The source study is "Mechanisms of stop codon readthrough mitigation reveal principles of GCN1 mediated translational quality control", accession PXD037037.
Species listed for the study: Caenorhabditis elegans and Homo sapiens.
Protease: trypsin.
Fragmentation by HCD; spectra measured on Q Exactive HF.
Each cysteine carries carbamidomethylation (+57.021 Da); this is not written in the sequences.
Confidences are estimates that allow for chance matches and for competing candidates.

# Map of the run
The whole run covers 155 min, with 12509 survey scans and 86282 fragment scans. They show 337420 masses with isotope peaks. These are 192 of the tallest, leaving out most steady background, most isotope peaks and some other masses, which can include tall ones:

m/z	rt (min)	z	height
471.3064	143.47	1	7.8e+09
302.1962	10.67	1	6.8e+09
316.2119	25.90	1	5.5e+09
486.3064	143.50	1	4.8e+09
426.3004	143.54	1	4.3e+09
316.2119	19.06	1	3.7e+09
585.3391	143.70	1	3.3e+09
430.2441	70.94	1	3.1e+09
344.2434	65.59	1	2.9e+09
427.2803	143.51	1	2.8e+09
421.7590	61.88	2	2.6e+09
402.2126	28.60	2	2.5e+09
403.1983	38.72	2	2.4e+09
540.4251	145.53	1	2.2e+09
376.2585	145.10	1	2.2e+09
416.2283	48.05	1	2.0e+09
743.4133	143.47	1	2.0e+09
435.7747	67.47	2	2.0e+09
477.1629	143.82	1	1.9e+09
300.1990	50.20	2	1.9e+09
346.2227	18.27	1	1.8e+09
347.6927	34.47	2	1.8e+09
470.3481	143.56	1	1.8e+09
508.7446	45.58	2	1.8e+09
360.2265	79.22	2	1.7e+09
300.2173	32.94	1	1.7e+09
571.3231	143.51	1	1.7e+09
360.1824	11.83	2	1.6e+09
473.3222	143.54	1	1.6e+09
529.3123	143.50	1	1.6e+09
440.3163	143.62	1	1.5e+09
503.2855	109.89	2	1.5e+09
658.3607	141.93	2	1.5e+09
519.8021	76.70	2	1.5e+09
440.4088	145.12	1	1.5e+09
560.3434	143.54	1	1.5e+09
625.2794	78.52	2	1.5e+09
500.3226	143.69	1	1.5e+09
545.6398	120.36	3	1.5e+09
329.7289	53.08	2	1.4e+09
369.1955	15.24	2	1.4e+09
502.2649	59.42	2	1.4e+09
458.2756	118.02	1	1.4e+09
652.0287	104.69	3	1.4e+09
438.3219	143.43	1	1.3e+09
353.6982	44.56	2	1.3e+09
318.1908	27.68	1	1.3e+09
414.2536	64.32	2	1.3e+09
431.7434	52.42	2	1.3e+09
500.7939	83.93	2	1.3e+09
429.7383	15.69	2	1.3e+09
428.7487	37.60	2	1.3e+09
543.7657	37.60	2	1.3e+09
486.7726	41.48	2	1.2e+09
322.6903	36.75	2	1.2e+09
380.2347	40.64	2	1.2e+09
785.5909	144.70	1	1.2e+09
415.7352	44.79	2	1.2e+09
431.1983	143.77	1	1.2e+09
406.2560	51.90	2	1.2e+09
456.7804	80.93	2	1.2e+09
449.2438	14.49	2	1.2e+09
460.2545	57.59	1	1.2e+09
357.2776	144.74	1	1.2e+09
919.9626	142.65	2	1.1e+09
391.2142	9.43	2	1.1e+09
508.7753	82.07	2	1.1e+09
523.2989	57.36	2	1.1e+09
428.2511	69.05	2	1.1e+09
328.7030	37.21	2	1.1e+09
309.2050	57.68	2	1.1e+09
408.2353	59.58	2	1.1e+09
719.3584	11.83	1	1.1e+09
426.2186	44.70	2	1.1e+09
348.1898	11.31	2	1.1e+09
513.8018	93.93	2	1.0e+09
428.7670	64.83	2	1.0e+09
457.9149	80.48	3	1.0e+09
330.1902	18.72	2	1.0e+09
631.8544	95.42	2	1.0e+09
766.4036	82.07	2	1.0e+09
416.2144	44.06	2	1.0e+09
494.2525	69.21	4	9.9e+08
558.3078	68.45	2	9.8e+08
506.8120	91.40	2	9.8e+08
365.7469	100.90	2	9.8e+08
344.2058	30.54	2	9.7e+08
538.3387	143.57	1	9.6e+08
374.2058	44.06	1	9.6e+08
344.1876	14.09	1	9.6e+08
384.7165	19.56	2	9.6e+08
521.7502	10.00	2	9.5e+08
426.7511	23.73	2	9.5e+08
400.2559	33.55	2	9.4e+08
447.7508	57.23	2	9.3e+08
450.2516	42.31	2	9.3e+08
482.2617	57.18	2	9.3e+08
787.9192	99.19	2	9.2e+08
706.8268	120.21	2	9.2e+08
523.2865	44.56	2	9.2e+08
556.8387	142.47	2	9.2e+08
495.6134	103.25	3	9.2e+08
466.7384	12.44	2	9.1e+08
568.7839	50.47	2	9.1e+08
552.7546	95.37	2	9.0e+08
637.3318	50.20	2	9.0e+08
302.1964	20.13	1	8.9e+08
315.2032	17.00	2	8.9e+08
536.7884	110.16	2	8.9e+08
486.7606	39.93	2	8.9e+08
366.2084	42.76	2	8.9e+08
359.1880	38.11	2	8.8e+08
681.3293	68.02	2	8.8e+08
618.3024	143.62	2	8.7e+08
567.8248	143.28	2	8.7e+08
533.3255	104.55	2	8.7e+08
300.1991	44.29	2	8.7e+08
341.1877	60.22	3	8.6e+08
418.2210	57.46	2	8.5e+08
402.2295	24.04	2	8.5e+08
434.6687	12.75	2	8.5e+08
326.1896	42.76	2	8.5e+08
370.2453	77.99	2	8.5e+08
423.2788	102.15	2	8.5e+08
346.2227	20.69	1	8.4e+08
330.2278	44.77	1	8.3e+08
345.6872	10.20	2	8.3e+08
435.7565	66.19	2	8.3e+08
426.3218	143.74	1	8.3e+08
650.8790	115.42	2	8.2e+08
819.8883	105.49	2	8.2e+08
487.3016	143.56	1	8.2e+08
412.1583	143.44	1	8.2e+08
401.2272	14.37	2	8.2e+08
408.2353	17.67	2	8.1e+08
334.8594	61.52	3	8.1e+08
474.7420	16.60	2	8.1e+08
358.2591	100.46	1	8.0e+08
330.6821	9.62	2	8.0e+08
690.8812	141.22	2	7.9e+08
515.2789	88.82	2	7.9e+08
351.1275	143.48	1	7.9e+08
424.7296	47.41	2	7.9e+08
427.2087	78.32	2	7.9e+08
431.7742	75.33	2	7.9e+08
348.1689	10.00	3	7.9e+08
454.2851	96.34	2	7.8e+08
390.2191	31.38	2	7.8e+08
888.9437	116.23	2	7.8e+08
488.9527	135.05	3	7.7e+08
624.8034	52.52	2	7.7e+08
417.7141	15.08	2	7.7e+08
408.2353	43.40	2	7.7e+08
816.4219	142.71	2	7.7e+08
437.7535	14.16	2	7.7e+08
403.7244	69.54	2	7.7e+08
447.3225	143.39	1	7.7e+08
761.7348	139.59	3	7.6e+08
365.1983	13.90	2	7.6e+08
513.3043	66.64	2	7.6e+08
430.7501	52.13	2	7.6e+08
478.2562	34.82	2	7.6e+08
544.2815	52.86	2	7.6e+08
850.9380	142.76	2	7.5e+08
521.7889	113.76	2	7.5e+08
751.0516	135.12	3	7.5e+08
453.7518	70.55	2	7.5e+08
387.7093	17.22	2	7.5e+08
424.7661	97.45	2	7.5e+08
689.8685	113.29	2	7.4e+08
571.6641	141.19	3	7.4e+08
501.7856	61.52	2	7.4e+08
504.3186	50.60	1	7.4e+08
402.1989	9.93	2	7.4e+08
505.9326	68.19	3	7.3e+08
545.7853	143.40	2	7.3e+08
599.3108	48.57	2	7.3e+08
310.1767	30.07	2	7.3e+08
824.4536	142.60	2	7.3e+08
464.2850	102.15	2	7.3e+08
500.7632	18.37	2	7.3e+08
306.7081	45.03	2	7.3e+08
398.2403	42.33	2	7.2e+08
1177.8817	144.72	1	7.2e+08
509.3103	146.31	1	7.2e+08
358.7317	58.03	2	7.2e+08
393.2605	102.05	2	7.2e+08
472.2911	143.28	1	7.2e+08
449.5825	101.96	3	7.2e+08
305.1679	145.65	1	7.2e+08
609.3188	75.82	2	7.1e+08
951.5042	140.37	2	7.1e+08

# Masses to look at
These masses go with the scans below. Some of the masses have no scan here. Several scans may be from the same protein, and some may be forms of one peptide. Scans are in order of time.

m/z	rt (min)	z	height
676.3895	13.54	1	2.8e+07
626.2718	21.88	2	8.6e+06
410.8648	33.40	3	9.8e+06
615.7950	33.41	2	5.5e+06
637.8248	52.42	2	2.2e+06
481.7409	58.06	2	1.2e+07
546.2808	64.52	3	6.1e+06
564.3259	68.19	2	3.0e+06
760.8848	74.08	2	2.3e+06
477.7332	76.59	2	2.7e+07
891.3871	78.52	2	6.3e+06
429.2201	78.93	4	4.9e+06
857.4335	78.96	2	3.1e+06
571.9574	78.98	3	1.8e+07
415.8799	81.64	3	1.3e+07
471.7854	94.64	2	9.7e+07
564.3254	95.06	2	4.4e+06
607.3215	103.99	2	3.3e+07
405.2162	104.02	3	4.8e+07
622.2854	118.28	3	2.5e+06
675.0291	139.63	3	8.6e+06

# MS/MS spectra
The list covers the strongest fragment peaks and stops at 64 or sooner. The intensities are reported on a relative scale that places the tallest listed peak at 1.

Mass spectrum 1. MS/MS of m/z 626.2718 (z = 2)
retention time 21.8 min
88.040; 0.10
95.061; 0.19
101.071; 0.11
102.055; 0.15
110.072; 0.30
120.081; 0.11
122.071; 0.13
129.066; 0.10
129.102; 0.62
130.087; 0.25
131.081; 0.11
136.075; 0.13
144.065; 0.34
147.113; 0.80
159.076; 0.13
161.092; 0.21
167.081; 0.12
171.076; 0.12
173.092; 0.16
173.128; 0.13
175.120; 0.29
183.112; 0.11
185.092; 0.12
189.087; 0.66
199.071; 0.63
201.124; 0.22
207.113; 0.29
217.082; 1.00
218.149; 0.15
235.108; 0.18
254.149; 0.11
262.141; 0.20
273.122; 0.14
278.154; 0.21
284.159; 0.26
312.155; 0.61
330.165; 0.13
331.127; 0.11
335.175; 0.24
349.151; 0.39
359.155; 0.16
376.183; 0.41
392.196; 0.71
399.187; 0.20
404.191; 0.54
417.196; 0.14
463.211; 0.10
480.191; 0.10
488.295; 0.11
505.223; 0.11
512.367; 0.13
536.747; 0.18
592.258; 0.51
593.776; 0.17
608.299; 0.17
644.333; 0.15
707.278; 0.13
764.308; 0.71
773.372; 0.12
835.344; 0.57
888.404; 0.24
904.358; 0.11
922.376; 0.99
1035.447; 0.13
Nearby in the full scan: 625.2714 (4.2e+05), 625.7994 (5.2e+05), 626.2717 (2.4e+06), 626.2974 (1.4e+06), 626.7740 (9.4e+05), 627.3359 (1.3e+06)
What each peak is:
147.11,y1
262.14,y2
376.18,y3
505.22,y4
592.26,y5
707.28,y6
764.31,y7
835.34,y8
922.38,y9
1035.45,y10
217.08,b2
330.17,b3
417.20,b4
129.10,y1-18
130.09,y1-17
359.16,y3-17
904.36,y9-18
199.07,b2-18
312.16,b3-18
399.19,b4-18
88.04,a1
189.09,a2
101.07,internal-AG-28
129.07,internal-AG
131.08,internal-SA-28
159.08,internal-SA
173.13,internal-LS-28
183.11,internal-LS-18
201.12,internal-LS
331.13,internal-SEN
102.06,imm E
Peptide call: DTLSAGDSENDK, confident
Source protein: fumarate reductase (NADH) (CELE_F48E8.3, Q09567)

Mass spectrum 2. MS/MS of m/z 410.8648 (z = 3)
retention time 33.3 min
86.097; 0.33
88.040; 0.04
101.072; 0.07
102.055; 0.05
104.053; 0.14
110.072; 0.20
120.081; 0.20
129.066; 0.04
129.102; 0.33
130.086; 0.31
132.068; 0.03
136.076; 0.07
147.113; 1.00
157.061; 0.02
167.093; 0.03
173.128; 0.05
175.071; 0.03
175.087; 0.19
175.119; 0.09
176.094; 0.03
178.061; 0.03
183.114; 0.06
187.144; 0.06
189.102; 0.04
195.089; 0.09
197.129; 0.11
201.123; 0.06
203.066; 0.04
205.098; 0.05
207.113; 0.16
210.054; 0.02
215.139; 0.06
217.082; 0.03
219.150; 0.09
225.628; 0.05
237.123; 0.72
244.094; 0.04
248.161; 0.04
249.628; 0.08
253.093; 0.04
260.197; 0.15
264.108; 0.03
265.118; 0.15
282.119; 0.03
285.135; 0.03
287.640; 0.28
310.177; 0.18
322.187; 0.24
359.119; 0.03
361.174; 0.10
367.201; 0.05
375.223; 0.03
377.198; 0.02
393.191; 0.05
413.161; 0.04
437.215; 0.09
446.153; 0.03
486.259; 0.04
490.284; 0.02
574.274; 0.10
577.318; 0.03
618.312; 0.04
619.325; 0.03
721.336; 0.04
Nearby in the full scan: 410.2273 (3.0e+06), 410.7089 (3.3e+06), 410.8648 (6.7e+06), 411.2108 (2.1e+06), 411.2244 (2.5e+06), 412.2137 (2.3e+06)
What each peak is:
147.11,y1
260.20,y2
375.22,y3
618.31,y5
413.16,b4
129.10,y1-18
130.09,y1-17
486.26,y4-17
264.11,internal-GHS-18
282.12,internal-GHS
359.12,internal-DQD
446.15,internal-SDQD
86.10,imm L/I
88.04,imm D
101.07,imm Q
104.05,imm M
110.07,imm H
Peptide call: MGHSLSDQDIK, confident
Source protein: EF-hand domain-containing protein (cal-5, Q18136)

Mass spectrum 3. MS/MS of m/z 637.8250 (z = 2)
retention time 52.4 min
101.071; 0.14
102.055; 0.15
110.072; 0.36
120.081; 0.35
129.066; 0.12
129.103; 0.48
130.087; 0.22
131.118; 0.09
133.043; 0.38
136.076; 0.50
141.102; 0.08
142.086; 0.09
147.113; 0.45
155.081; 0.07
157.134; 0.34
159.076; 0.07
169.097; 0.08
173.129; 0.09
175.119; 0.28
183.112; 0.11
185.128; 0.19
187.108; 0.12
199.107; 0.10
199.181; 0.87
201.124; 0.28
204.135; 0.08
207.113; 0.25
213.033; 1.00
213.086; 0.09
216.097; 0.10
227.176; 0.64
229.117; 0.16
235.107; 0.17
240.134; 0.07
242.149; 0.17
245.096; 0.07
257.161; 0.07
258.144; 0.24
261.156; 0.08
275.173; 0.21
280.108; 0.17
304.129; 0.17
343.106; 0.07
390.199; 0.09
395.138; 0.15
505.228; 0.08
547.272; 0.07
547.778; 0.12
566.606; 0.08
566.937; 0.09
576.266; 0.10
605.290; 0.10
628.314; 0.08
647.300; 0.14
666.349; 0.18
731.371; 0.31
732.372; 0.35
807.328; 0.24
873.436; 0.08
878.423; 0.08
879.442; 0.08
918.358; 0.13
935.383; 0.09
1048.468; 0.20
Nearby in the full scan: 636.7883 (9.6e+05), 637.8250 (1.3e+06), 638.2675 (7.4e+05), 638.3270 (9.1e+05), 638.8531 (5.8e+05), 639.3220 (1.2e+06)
What each peak is:
147.11,y1
275.17,y2
390.20,y3
505.23,y4
576.27,y5
647.30,y6
807.33,y7
935.38,y8
1048.47,y9
227.18,b2
129.10,y1-18
130.09,y1-17
257.16,y2-18
258.14,y2-17
918.36,y8-17
199.18,a2
101.07,imm Q
133.04,imm C(cam)
Peptide call: IIIQCAADDQK, confident
Source protein: BAG domain-containing protein (unc-23, O61980)

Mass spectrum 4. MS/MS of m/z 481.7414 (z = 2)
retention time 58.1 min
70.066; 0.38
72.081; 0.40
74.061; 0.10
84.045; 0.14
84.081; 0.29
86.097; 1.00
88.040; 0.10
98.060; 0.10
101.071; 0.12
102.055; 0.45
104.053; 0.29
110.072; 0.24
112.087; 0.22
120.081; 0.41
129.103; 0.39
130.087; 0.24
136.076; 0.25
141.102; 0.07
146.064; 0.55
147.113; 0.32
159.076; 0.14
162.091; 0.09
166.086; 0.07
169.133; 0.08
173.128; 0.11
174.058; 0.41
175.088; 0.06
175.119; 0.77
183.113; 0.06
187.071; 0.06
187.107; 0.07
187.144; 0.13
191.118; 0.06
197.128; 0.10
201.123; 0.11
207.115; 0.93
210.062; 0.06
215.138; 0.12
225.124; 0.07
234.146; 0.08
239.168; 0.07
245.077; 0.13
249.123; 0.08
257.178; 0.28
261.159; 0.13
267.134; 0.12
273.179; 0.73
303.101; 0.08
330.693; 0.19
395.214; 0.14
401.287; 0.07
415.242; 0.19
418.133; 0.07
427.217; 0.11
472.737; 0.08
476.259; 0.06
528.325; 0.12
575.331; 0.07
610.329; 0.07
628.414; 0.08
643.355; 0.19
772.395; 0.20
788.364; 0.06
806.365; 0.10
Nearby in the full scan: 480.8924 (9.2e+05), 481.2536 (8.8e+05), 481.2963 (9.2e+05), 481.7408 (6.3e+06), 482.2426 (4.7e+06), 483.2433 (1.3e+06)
What each peak is:
175.12,y1
273.18,y4^2+
330.69,y5^2+
395.21,y6^2+
174.06,b1
303.10,b2
418.13,b3
788.36,b6
415.24,y3-17
528.33,y4-17
643.36,y5-17
772.40,y6-17
146.06,a1
472.74,prec-18^2+
74.06,imm T
84.05,imm E-18
86.10,imm L/I
88.04,imm D
102.06,imm E
104.05,imm M
112.09,imm R-17
Peptide call: (ac)-MEDITRR, possible
Source protein: Nematode cuticle collagen N-terminal domain-containing protein (col-95, Q86MP1), if the peptide is right

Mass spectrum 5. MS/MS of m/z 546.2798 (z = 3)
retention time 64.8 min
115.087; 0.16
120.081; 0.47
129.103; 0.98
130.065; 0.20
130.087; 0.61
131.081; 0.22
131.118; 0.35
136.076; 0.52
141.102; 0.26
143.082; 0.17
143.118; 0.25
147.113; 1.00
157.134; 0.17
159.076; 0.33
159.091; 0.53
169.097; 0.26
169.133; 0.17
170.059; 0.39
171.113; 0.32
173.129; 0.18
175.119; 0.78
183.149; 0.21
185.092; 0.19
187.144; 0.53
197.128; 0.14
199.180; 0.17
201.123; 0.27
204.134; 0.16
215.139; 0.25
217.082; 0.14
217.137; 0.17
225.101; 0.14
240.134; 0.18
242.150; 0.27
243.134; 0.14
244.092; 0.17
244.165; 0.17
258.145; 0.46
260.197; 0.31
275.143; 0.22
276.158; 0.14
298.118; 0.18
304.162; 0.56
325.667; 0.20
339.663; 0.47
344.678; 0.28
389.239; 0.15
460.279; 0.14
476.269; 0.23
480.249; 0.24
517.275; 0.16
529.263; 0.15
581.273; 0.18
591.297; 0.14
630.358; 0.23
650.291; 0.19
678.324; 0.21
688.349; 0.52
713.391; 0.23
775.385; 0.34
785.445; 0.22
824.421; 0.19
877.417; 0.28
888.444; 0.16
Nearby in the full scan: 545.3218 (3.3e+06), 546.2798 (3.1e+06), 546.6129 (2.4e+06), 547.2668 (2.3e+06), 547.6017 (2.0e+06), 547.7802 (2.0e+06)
What each peak is:
147.11,y1
260.20,y2
389.24,y3
476.27,y4
591.30,y5
688.35,y6
344.68,y6^2+
775.39,y7
678.32,y12^2+
169.10,b2
581.27,b11^2+
129.10,y1-18
130.09,y1-17
141.10,a2
Peptide call: APLSHNELSPDSELK, confident
Source protein: Ubiquitin conjugation factor E4 ufd-2 (ufd-2, Q09349)

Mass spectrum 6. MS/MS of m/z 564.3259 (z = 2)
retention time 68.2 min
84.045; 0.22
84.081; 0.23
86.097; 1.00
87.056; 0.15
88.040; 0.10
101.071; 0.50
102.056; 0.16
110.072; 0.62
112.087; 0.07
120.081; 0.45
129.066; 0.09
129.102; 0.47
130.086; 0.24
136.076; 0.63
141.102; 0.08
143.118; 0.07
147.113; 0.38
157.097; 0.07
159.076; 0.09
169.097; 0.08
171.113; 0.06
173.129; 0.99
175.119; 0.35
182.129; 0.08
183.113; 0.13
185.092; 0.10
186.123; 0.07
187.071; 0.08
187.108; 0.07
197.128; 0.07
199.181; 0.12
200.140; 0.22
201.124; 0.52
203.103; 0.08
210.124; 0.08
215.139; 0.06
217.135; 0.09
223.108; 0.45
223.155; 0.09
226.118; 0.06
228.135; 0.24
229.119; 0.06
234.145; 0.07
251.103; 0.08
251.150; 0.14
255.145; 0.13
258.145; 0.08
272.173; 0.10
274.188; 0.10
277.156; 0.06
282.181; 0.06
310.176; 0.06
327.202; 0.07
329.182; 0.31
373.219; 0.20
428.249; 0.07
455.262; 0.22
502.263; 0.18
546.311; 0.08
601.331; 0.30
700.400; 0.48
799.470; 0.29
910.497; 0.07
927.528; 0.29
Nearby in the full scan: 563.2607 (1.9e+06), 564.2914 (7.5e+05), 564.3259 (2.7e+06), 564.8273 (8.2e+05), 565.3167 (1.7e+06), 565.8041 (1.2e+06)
What each peak is:
175.12,y1
272.17,y2
373.22,y3
502.26,y4
601.33,y5
700.40,y6
799.47,y7
927.53,y8
201.12,b2
329.18,b3
428.25,b4
255.15,y2-17
910.50,y8-17
455.26,y8-18^2+
183.11,b2-18
173.13,a2
327.20,internal-VQV
84.05,imm E-18
101.07,imm Q
102.06,imm E
112.09,imm R-17
Peptide call: TVQVVVETPR, confident
Source protein: BAG domain-containing protein (unc-23, O61980)

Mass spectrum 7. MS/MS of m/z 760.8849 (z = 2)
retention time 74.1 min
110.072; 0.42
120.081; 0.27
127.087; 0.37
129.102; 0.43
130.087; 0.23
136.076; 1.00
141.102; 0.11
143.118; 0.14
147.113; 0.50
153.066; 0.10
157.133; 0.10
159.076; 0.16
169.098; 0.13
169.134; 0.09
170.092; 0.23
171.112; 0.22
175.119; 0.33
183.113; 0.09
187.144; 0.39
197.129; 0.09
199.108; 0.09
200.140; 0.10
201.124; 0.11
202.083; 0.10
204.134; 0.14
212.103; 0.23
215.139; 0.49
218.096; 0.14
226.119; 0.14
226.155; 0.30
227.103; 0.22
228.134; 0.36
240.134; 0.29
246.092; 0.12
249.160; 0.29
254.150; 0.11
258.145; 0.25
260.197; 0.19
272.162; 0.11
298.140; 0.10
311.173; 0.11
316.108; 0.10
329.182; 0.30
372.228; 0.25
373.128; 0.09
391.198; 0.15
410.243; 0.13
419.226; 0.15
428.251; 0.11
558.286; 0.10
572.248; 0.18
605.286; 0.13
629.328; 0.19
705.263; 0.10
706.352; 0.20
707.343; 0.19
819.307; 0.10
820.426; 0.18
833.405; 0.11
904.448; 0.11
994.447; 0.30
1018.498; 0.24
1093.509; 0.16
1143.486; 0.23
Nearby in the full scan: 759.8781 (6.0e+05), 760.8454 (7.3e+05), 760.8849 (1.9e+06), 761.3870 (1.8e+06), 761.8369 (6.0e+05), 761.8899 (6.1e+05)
What each peak is:
147.11,y1
372.23,y3
558.29,y5
820.43,y7
159.08,b2
272.16,b3
129.10,y1-18
130.09,y1-17
258.15,y2-17
254.15,b3-18
136.08,imm Y
Peptide call: SALNESVYVGEPQK, probable
Source protein: ANK_REP_REGION domain-containing protein (CELE_W04A8.6, D7SFQ2)

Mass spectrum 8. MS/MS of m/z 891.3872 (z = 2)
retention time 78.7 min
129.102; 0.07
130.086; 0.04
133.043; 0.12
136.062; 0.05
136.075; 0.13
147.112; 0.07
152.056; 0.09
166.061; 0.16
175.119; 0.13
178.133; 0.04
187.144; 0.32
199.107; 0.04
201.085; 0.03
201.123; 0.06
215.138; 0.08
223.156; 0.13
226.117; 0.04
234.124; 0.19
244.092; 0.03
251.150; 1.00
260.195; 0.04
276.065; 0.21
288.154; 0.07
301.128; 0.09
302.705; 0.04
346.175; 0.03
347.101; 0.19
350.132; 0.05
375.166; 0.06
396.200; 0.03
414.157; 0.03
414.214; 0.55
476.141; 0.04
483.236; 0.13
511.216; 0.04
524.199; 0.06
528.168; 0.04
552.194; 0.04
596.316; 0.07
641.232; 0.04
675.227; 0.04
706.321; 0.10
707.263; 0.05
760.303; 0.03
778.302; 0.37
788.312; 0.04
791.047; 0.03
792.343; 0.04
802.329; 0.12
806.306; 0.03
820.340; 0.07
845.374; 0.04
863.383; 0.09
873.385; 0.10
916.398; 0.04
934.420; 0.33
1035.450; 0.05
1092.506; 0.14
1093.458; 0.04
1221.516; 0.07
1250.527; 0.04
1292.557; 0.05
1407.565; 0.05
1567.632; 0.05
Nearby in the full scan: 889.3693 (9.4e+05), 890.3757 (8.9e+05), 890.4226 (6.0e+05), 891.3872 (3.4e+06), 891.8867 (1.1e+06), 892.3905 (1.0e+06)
What each peak is:
147.11,y1
260.20,y2
706.32,y6
934.42,y8
1035.45,y9
1092.51,y10
1221.52,y11
1292.56,y12
1407.57,y13
1567.63,y14
215.14,b2
375.17,b3
129.10,y1-18
130.09,y1-17
820.34,y7-17
916.40,y8-18
187.14,a2
347.10,internal-CDA
476.14,internal-CDAE
675.23,internal-PMSDDE
133.04,imm C(cam)
Peptide call: TICDAEGTPMSDDELK, confident
Source protein: Replication factor C subunit 4 (rfc-4, P53016)

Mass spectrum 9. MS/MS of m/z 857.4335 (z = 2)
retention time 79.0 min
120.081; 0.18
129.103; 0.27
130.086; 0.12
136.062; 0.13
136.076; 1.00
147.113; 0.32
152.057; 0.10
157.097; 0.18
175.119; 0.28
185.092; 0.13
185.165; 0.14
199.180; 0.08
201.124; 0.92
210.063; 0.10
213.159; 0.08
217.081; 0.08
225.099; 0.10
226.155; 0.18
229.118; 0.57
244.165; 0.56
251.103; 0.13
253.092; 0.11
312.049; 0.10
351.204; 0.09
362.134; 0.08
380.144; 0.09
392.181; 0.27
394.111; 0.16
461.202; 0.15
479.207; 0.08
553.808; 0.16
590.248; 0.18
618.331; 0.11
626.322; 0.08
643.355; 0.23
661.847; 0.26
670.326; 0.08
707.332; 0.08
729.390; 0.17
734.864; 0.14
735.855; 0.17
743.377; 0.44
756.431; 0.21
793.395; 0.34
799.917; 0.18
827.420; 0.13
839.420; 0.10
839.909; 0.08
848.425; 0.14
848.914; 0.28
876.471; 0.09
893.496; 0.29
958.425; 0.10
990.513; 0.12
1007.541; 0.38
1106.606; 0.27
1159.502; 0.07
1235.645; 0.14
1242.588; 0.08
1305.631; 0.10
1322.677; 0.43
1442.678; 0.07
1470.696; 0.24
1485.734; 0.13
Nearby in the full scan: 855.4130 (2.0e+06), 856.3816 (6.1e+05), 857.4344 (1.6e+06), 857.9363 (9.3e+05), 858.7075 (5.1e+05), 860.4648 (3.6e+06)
What each peak is:
147.11,y1
244.17,y2
643.36,y5
756.43,y6
893.50,y7
1007.54,y8
1106.61,y9
553.81,y9^2+
1235.65,y10
618.33,y10^2+
1322.68,y11
661.85,y11^2+
1485.73,y12
743.38,y12^2+
799.92,y13^2+
229.12,b2
392.18,b3
479.21,b4
707.33,b6
958.43,b8
1470.70,b12
735.86,b12^2+
129.10,y1-18
130.09,y1-17
226.16,y2-18
626.32,y5-17
876.47,y7-17
990.51,y8-17
1305.63,y11-17
734.86,y12-17^2+
461.20,b4-18
590.25,b5-18
670.33,b11-17^2+
201.12,a2
848.43,prec-18^2+
848.91,prec-17^2+
217.08,internal-SE
251.10,internal-YS
362.13,internal-YSE-18
380.14,internal-YSE
136.08,imm Y
Peptide call: DIYSEVNHIRENPK, confident
Source protein: Nematode cuticle collagen N-terminal domain-containing protein (col-95, Q86MP1)

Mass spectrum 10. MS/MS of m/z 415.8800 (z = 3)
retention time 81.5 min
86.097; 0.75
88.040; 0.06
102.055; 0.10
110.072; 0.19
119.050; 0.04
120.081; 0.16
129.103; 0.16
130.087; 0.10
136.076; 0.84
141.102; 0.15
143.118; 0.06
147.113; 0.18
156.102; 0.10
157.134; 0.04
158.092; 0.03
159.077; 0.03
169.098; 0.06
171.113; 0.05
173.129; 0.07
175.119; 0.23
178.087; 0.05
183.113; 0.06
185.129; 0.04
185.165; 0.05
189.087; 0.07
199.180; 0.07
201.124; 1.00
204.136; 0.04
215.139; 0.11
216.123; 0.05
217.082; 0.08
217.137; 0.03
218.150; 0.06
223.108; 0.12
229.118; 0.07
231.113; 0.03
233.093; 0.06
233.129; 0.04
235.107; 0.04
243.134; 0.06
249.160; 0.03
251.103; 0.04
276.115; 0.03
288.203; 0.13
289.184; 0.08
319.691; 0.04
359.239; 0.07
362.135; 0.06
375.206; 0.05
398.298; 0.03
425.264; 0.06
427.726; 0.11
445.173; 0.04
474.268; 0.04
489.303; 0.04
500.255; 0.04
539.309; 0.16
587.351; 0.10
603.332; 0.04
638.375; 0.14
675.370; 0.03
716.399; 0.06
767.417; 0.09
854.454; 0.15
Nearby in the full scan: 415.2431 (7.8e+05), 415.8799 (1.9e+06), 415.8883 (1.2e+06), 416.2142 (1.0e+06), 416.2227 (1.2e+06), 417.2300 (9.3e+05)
Relative to scan 9, the neutral mass is about 468.23 Da lighter. The peaks in common include scan 9's b2. Shifted by that mass: that scan's y5 to 175.12 (y1 here), y6 to 288.20 (y2 here), y7 to 425.26 (y3 here), y8 to 539.31 (y4 here), y9 to 638.38 (y5 here).
What each peak is:
175.12,y1
288.20,y2
425.26,y3
539.31,y4
638.38,y5
319.69,y5^2+
767.42,y6
854.45,y7
427.73,y7^2+
229.12,b2
158.09,y1-17
375.21,y6-18^2+
500.26,y8-18^2+
88.04,a1
201.12,a2
189.09,internal-SE-28
217.08,internal-SE
223.11,internal-YS-28
233.09,internal-YS-18
251.10,internal-YS
86.10,imm L/I
102.06,imm E
110.07,imm H
136.08,imm Y
Peptide call: DIYSEVNHIR, confident
Source protein: Nematode cuticle collagen N-terminal domain-containing protein (col-95, Q86MP1)

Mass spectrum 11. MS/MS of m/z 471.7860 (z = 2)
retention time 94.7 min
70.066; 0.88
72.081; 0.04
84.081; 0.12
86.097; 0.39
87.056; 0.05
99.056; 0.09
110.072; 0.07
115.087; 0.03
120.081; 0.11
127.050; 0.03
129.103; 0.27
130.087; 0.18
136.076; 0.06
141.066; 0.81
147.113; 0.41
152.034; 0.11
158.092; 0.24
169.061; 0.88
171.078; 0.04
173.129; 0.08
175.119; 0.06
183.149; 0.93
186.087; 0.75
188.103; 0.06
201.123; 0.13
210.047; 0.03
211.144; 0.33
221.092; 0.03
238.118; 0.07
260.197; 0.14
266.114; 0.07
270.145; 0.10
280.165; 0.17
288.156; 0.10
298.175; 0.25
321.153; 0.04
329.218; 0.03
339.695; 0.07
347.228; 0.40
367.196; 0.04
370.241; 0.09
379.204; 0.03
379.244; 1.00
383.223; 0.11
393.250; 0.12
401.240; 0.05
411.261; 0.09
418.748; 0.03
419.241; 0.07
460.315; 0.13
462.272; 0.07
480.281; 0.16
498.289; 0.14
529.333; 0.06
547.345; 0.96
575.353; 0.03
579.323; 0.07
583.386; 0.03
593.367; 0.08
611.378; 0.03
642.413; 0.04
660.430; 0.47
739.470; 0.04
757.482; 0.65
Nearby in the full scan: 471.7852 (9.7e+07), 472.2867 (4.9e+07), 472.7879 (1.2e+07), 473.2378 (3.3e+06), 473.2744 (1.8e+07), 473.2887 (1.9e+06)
What each peak is:
147.11,y1
260.20,y2
347.23,y3
460.32,y4
547.35,y5
660.43,y6
757.48,y7
379.24,y7^2+
186.09,b2
129.10,y1-18
130.09,y1-17
329.22,y3-18
529.33,y5-18
642.41,y6-18
739.47,y7-18
370.24,y7-18^2+
169.06,b2-17
266.11,b3-17
158.09,a2
173.13,internal-LS-28
183.15,internal-PL-28
201.12,internal-LS
211.14,internal-PL
270.15,internal-SLS-18
280.17,internal-PLS-18
288.16,internal-SLS
298.18,internal-PLS
401.24,internal-LSLS
411.26,internal-PLSL
498.29,internal-PLSLS
611.38,internal-PLSLSL
70.07,imm P
84.08,imm K-17
86.10,imm L/I
87.06,imm N
Peptide call: ANPLSLSLK, confident
Source protein: EF-hand domain-containing protein (cal-5, Q18136)

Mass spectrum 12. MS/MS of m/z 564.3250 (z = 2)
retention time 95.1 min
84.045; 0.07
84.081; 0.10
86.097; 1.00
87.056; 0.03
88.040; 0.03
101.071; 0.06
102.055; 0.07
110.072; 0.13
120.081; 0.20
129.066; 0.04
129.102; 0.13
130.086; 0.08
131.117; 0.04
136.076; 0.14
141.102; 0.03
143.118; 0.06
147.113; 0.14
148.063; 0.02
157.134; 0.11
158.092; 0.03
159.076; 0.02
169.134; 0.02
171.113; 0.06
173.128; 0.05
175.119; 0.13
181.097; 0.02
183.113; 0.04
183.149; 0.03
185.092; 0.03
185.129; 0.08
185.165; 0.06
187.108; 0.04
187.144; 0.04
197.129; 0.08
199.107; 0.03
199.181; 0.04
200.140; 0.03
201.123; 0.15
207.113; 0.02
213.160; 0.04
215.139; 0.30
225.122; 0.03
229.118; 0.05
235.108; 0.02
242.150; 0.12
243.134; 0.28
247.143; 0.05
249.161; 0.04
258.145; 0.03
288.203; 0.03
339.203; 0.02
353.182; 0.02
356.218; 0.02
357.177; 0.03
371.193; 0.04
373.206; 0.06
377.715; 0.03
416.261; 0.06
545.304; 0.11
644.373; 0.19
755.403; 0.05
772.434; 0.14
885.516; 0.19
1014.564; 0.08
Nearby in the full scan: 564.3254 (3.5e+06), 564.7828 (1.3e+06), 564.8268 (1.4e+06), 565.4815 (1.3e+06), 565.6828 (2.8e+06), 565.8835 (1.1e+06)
What each peak is:
175.12,y1
288.20,y2
416.26,y3
545.30,y4
644.37,y5
772.43,y6
885.52,y7
1014.56,y8
243.13,b2
356.22,b3
158.09,y1-17
755.40,y6-17
377.72,y6-18^2+
225.12,b2-18
215.14,a2
201.12,internal-VE-28
229.12,internal-VE
242.15,internal-LQ
353.18,internal-ELQ-18
357.18,internal-QVE
371.19,internal-ELQ
84.05,imm E-18
86.10,imm L/I
101.07,imm Q
102.06,imm E
Peptide call: IELQVEQLR, confident
Source protein: BAG domain-containing protein (unc-23, O61980)

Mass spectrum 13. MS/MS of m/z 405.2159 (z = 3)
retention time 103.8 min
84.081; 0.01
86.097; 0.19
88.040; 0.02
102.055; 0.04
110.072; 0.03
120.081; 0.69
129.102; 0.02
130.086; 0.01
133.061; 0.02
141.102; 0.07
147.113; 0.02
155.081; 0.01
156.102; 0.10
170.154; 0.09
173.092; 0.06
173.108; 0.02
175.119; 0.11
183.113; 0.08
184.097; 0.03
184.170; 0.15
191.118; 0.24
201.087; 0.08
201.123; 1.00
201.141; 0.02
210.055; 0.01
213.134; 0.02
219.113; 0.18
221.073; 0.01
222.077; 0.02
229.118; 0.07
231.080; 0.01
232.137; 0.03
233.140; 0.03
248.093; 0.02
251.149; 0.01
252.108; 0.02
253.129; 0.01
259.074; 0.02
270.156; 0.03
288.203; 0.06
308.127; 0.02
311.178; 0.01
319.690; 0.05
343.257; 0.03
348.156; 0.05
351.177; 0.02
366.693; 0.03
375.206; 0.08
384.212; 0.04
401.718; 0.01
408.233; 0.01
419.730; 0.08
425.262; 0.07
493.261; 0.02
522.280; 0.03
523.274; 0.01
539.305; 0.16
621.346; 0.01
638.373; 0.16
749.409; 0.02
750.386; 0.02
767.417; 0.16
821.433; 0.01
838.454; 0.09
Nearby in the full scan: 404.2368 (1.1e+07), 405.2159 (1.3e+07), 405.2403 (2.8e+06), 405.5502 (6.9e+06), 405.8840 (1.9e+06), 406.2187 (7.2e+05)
What each peak is:
175.12,y1
288.20,y2
425.26,y3
213.13,y3^2+
539.31,y4
270.16,y4^2+
638.37,y5
319.69,y5^2+
767.42,y6
384.21,y6^2+
838.45,y7
419.73,y7^2+
493.26,y8^2+
229.12,b2
408.23,y3-17
522.28,y4-17
621.35,y5-17
311.18,y5-17^2+
749.41,y6-18
750.39,y6-17
375.21,y6-18^2+
821.43,y7-17
88.04,a1
201.12,a2
173.09,internal-AE-28
191.12,internal-FA-28
201.09,internal-AE
219.11,internal-FA
251.15,internal-HI
252.11,internal-NH
348.16,internal-FAE
351.18,internal-VNH
86.10,imm L/I
102.06,imm E
110.07,imm H
120.08,imm F
Peptide call: DIFAEVNHIR, confident
Source protein: a variant or close relative of Nematode cuticle collagen N-terminal domain-containing protein (col-95, Q86MP1)

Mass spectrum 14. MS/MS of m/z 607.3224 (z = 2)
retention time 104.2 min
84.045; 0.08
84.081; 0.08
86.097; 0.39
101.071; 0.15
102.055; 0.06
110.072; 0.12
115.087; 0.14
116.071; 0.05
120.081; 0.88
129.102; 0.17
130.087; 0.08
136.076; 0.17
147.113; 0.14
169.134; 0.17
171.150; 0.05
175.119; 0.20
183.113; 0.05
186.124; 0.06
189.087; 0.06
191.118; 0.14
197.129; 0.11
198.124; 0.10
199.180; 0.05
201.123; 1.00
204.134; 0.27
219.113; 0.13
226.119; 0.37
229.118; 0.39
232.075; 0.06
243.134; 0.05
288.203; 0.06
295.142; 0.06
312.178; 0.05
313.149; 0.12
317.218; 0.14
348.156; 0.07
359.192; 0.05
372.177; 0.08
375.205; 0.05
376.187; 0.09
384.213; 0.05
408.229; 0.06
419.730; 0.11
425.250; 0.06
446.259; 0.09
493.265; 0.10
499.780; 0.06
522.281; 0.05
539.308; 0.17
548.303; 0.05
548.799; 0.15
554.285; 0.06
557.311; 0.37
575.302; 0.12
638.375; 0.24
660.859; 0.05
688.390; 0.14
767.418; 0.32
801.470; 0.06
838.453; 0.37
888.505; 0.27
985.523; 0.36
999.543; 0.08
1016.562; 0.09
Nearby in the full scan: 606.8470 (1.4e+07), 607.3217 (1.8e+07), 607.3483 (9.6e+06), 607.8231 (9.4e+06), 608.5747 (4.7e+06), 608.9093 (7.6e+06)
Same neutral mass as scan 13, at another charge and at about the same time. Recurring here: that scan's y2, y4, y5, y6, y6^2+, y7, y7^2+ and y8^2+.
What each peak is:
175.12,y1
288.20,y2
539.31,y4
638.38,y5
767.42,y6
384.21,y6^2+
838.45,y7
419.73,y7^2+
985.52,y8
493.27,y8^2+
229.12,b2
376.19,b3
522.28,y4-17
375.21,y6-18^2+
201.12,a2
191.12,internal-FA-28
219.11,internal-FA
348.16,internal-FAE
84.05,imm E-18
86.10,imm L/I
102.06,imm E
110.07,imm H
120.08,imm F
Peptide call: DIFAEVNHIR, confident
Source protein: a variant or close relative of Nematode cuticle collagen N-terminal domain-containing protein (col-95, Q86MP1)
Another precursor seems to contribute: VPQSIIEEIGK (2+, m/z 606.85): y1 147.11, b2 197.13, y2 204.13, y3 317.22, y4 446.26, y5 575.30, y6 688.39, y7 801.47, y8 888.51, y9 1016.56

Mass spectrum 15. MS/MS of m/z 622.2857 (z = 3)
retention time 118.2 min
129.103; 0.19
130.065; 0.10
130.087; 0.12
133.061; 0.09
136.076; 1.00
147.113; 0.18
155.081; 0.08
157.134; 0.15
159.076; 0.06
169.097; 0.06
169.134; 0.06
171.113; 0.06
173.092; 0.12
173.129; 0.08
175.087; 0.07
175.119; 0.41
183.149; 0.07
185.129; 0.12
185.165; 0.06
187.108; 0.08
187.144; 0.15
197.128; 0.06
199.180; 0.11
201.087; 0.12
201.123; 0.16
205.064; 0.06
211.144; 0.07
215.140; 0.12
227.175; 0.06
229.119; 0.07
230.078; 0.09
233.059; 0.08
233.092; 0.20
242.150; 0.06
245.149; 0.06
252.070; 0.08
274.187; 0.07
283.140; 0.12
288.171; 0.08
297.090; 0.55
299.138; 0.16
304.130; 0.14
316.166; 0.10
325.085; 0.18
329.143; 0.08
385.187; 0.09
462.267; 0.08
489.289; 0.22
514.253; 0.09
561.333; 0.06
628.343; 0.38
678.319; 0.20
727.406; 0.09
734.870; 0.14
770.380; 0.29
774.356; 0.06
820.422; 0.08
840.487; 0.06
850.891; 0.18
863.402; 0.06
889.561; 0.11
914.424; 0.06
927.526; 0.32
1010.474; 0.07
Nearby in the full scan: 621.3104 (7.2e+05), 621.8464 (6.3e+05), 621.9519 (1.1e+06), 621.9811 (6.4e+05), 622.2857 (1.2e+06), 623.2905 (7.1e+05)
What each peak is:
175.12,y1
489.29,y4
245.15,y4^2+
514.25,y8^2+
678.32,y12^2+
734.87,y13^2+
770.38,y14^2+
863.40,y7-17
1010.47,y8-17
230.08,internal-DGG
329.14,internal-DGGV
136.08,imm Y
Peptide call: YCAIDGGVFFEDGTRR picked at isotope +2, likely
Source protein: Nematode cuticle collagen N-terminal domain-containing protein (col-95, Q86MP1) (or a close relative), if the peptide is right

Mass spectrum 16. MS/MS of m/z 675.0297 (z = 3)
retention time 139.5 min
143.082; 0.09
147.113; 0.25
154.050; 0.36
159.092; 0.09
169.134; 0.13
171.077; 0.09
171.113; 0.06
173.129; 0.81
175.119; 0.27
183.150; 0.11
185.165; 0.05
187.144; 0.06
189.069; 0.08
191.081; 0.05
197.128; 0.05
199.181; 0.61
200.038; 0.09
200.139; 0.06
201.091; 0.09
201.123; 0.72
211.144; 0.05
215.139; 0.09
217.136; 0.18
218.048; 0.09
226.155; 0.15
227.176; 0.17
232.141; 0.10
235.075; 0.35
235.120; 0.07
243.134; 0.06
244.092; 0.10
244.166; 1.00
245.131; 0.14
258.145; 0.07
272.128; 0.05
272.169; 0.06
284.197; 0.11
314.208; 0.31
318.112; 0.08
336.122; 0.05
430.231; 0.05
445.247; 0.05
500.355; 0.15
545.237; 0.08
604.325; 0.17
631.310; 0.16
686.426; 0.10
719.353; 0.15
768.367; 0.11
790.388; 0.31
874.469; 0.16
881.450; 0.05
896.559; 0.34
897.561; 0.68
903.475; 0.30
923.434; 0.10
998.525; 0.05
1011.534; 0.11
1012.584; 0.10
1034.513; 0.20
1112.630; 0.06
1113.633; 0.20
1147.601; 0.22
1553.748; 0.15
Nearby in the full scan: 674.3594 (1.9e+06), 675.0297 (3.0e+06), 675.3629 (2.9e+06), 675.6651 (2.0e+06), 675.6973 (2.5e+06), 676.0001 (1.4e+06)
What each peak is:
147.11,y1
244.17,y2
874.47,y8
1011.53,y9
227.18,b2
284.20,b3
226.16,y2-18
881.45,b8-18
199.18,a2
318.11,internal-GME
631.31,internal-PTAFVD
Peptide call: IIGMENIQIHPTAFVDPK, probable
Source protein: fumarate reductase (NADH) (CELE_F48E8.3, Q09567)

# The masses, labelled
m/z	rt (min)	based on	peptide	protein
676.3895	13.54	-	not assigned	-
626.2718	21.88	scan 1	DTLSAGDSENDK	fumarate reductase (NADH) (Q09567)
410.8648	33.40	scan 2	MGHSLSDQDIK	cal-5
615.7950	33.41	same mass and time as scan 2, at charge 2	MGHSLSDQDIK	cal-5
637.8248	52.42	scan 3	IIIQCAADDQK	unc-23
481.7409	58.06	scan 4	(ac)-MEDITRR (only a guess)	col-95, if the peptide is right
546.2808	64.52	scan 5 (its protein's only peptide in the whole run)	APLSHNELSPDSELK	ufd-2 (rests on one peptide)
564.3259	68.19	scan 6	TVQVVVETPR	unc-23
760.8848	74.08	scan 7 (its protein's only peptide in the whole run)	SALNESVYVGEPQK	ANK_REP_REGION domain-containing protein (D7SFQ2) (rests on one peptide)
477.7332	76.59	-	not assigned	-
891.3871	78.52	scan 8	TICDAEGTPMSDDELK	rfc-4
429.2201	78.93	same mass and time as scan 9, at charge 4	DIYSEVNHIRENPK	col-95
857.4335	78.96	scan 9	DIYSEVNHIRENPK	col-95
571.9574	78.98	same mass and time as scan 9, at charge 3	DIYSEVNHIRENPK	col-95
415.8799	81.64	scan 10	DIYSEVNHIR	col-95
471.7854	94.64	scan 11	ANPLSLSLK	cal-5
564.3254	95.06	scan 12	IELQVEQLR	unc-23
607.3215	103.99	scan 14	DIFAEVNHIR	a variant or close relative of col-95
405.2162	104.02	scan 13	DIFAEVNHIR	a variant or close relative of col-95
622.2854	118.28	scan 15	YCAIDGGVFFEDGTRR picked at isotope +2 (uncertain)	col-95 (or a close relative), if the peptide is right
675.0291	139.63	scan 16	IIGMENIQIHPTAFVDPK	fumarate reductase (NADH) (Q09567)

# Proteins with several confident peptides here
- Scans 1 and 16: 2 peptides of fumarate reductase (NADH) (CELE_F48E8.3, Q09567). These scans cover residues 77-88 and 249-266 of its 493 residues.
- Scans 2 and 11: 2 peptides of EF-hand domain-containing protein (cal-5, Q18136). These scans cover residues 85-93 and 119-129 of its 156 residues.
- Scans 3, 6 and 12: 3 peptides of BAG domain-containing protein (unc-23, O61980). These scans cover residues 296-304, 354-363 and 419-429 of its 458 residues.
- Scans 9, 10, 13 and 14: 3 peptides of Nematode cuticle collagen N-terminal domain-containing protein (col-95, Q86MP1) or of its close relatives. Scans 4 and 15 may belong here too.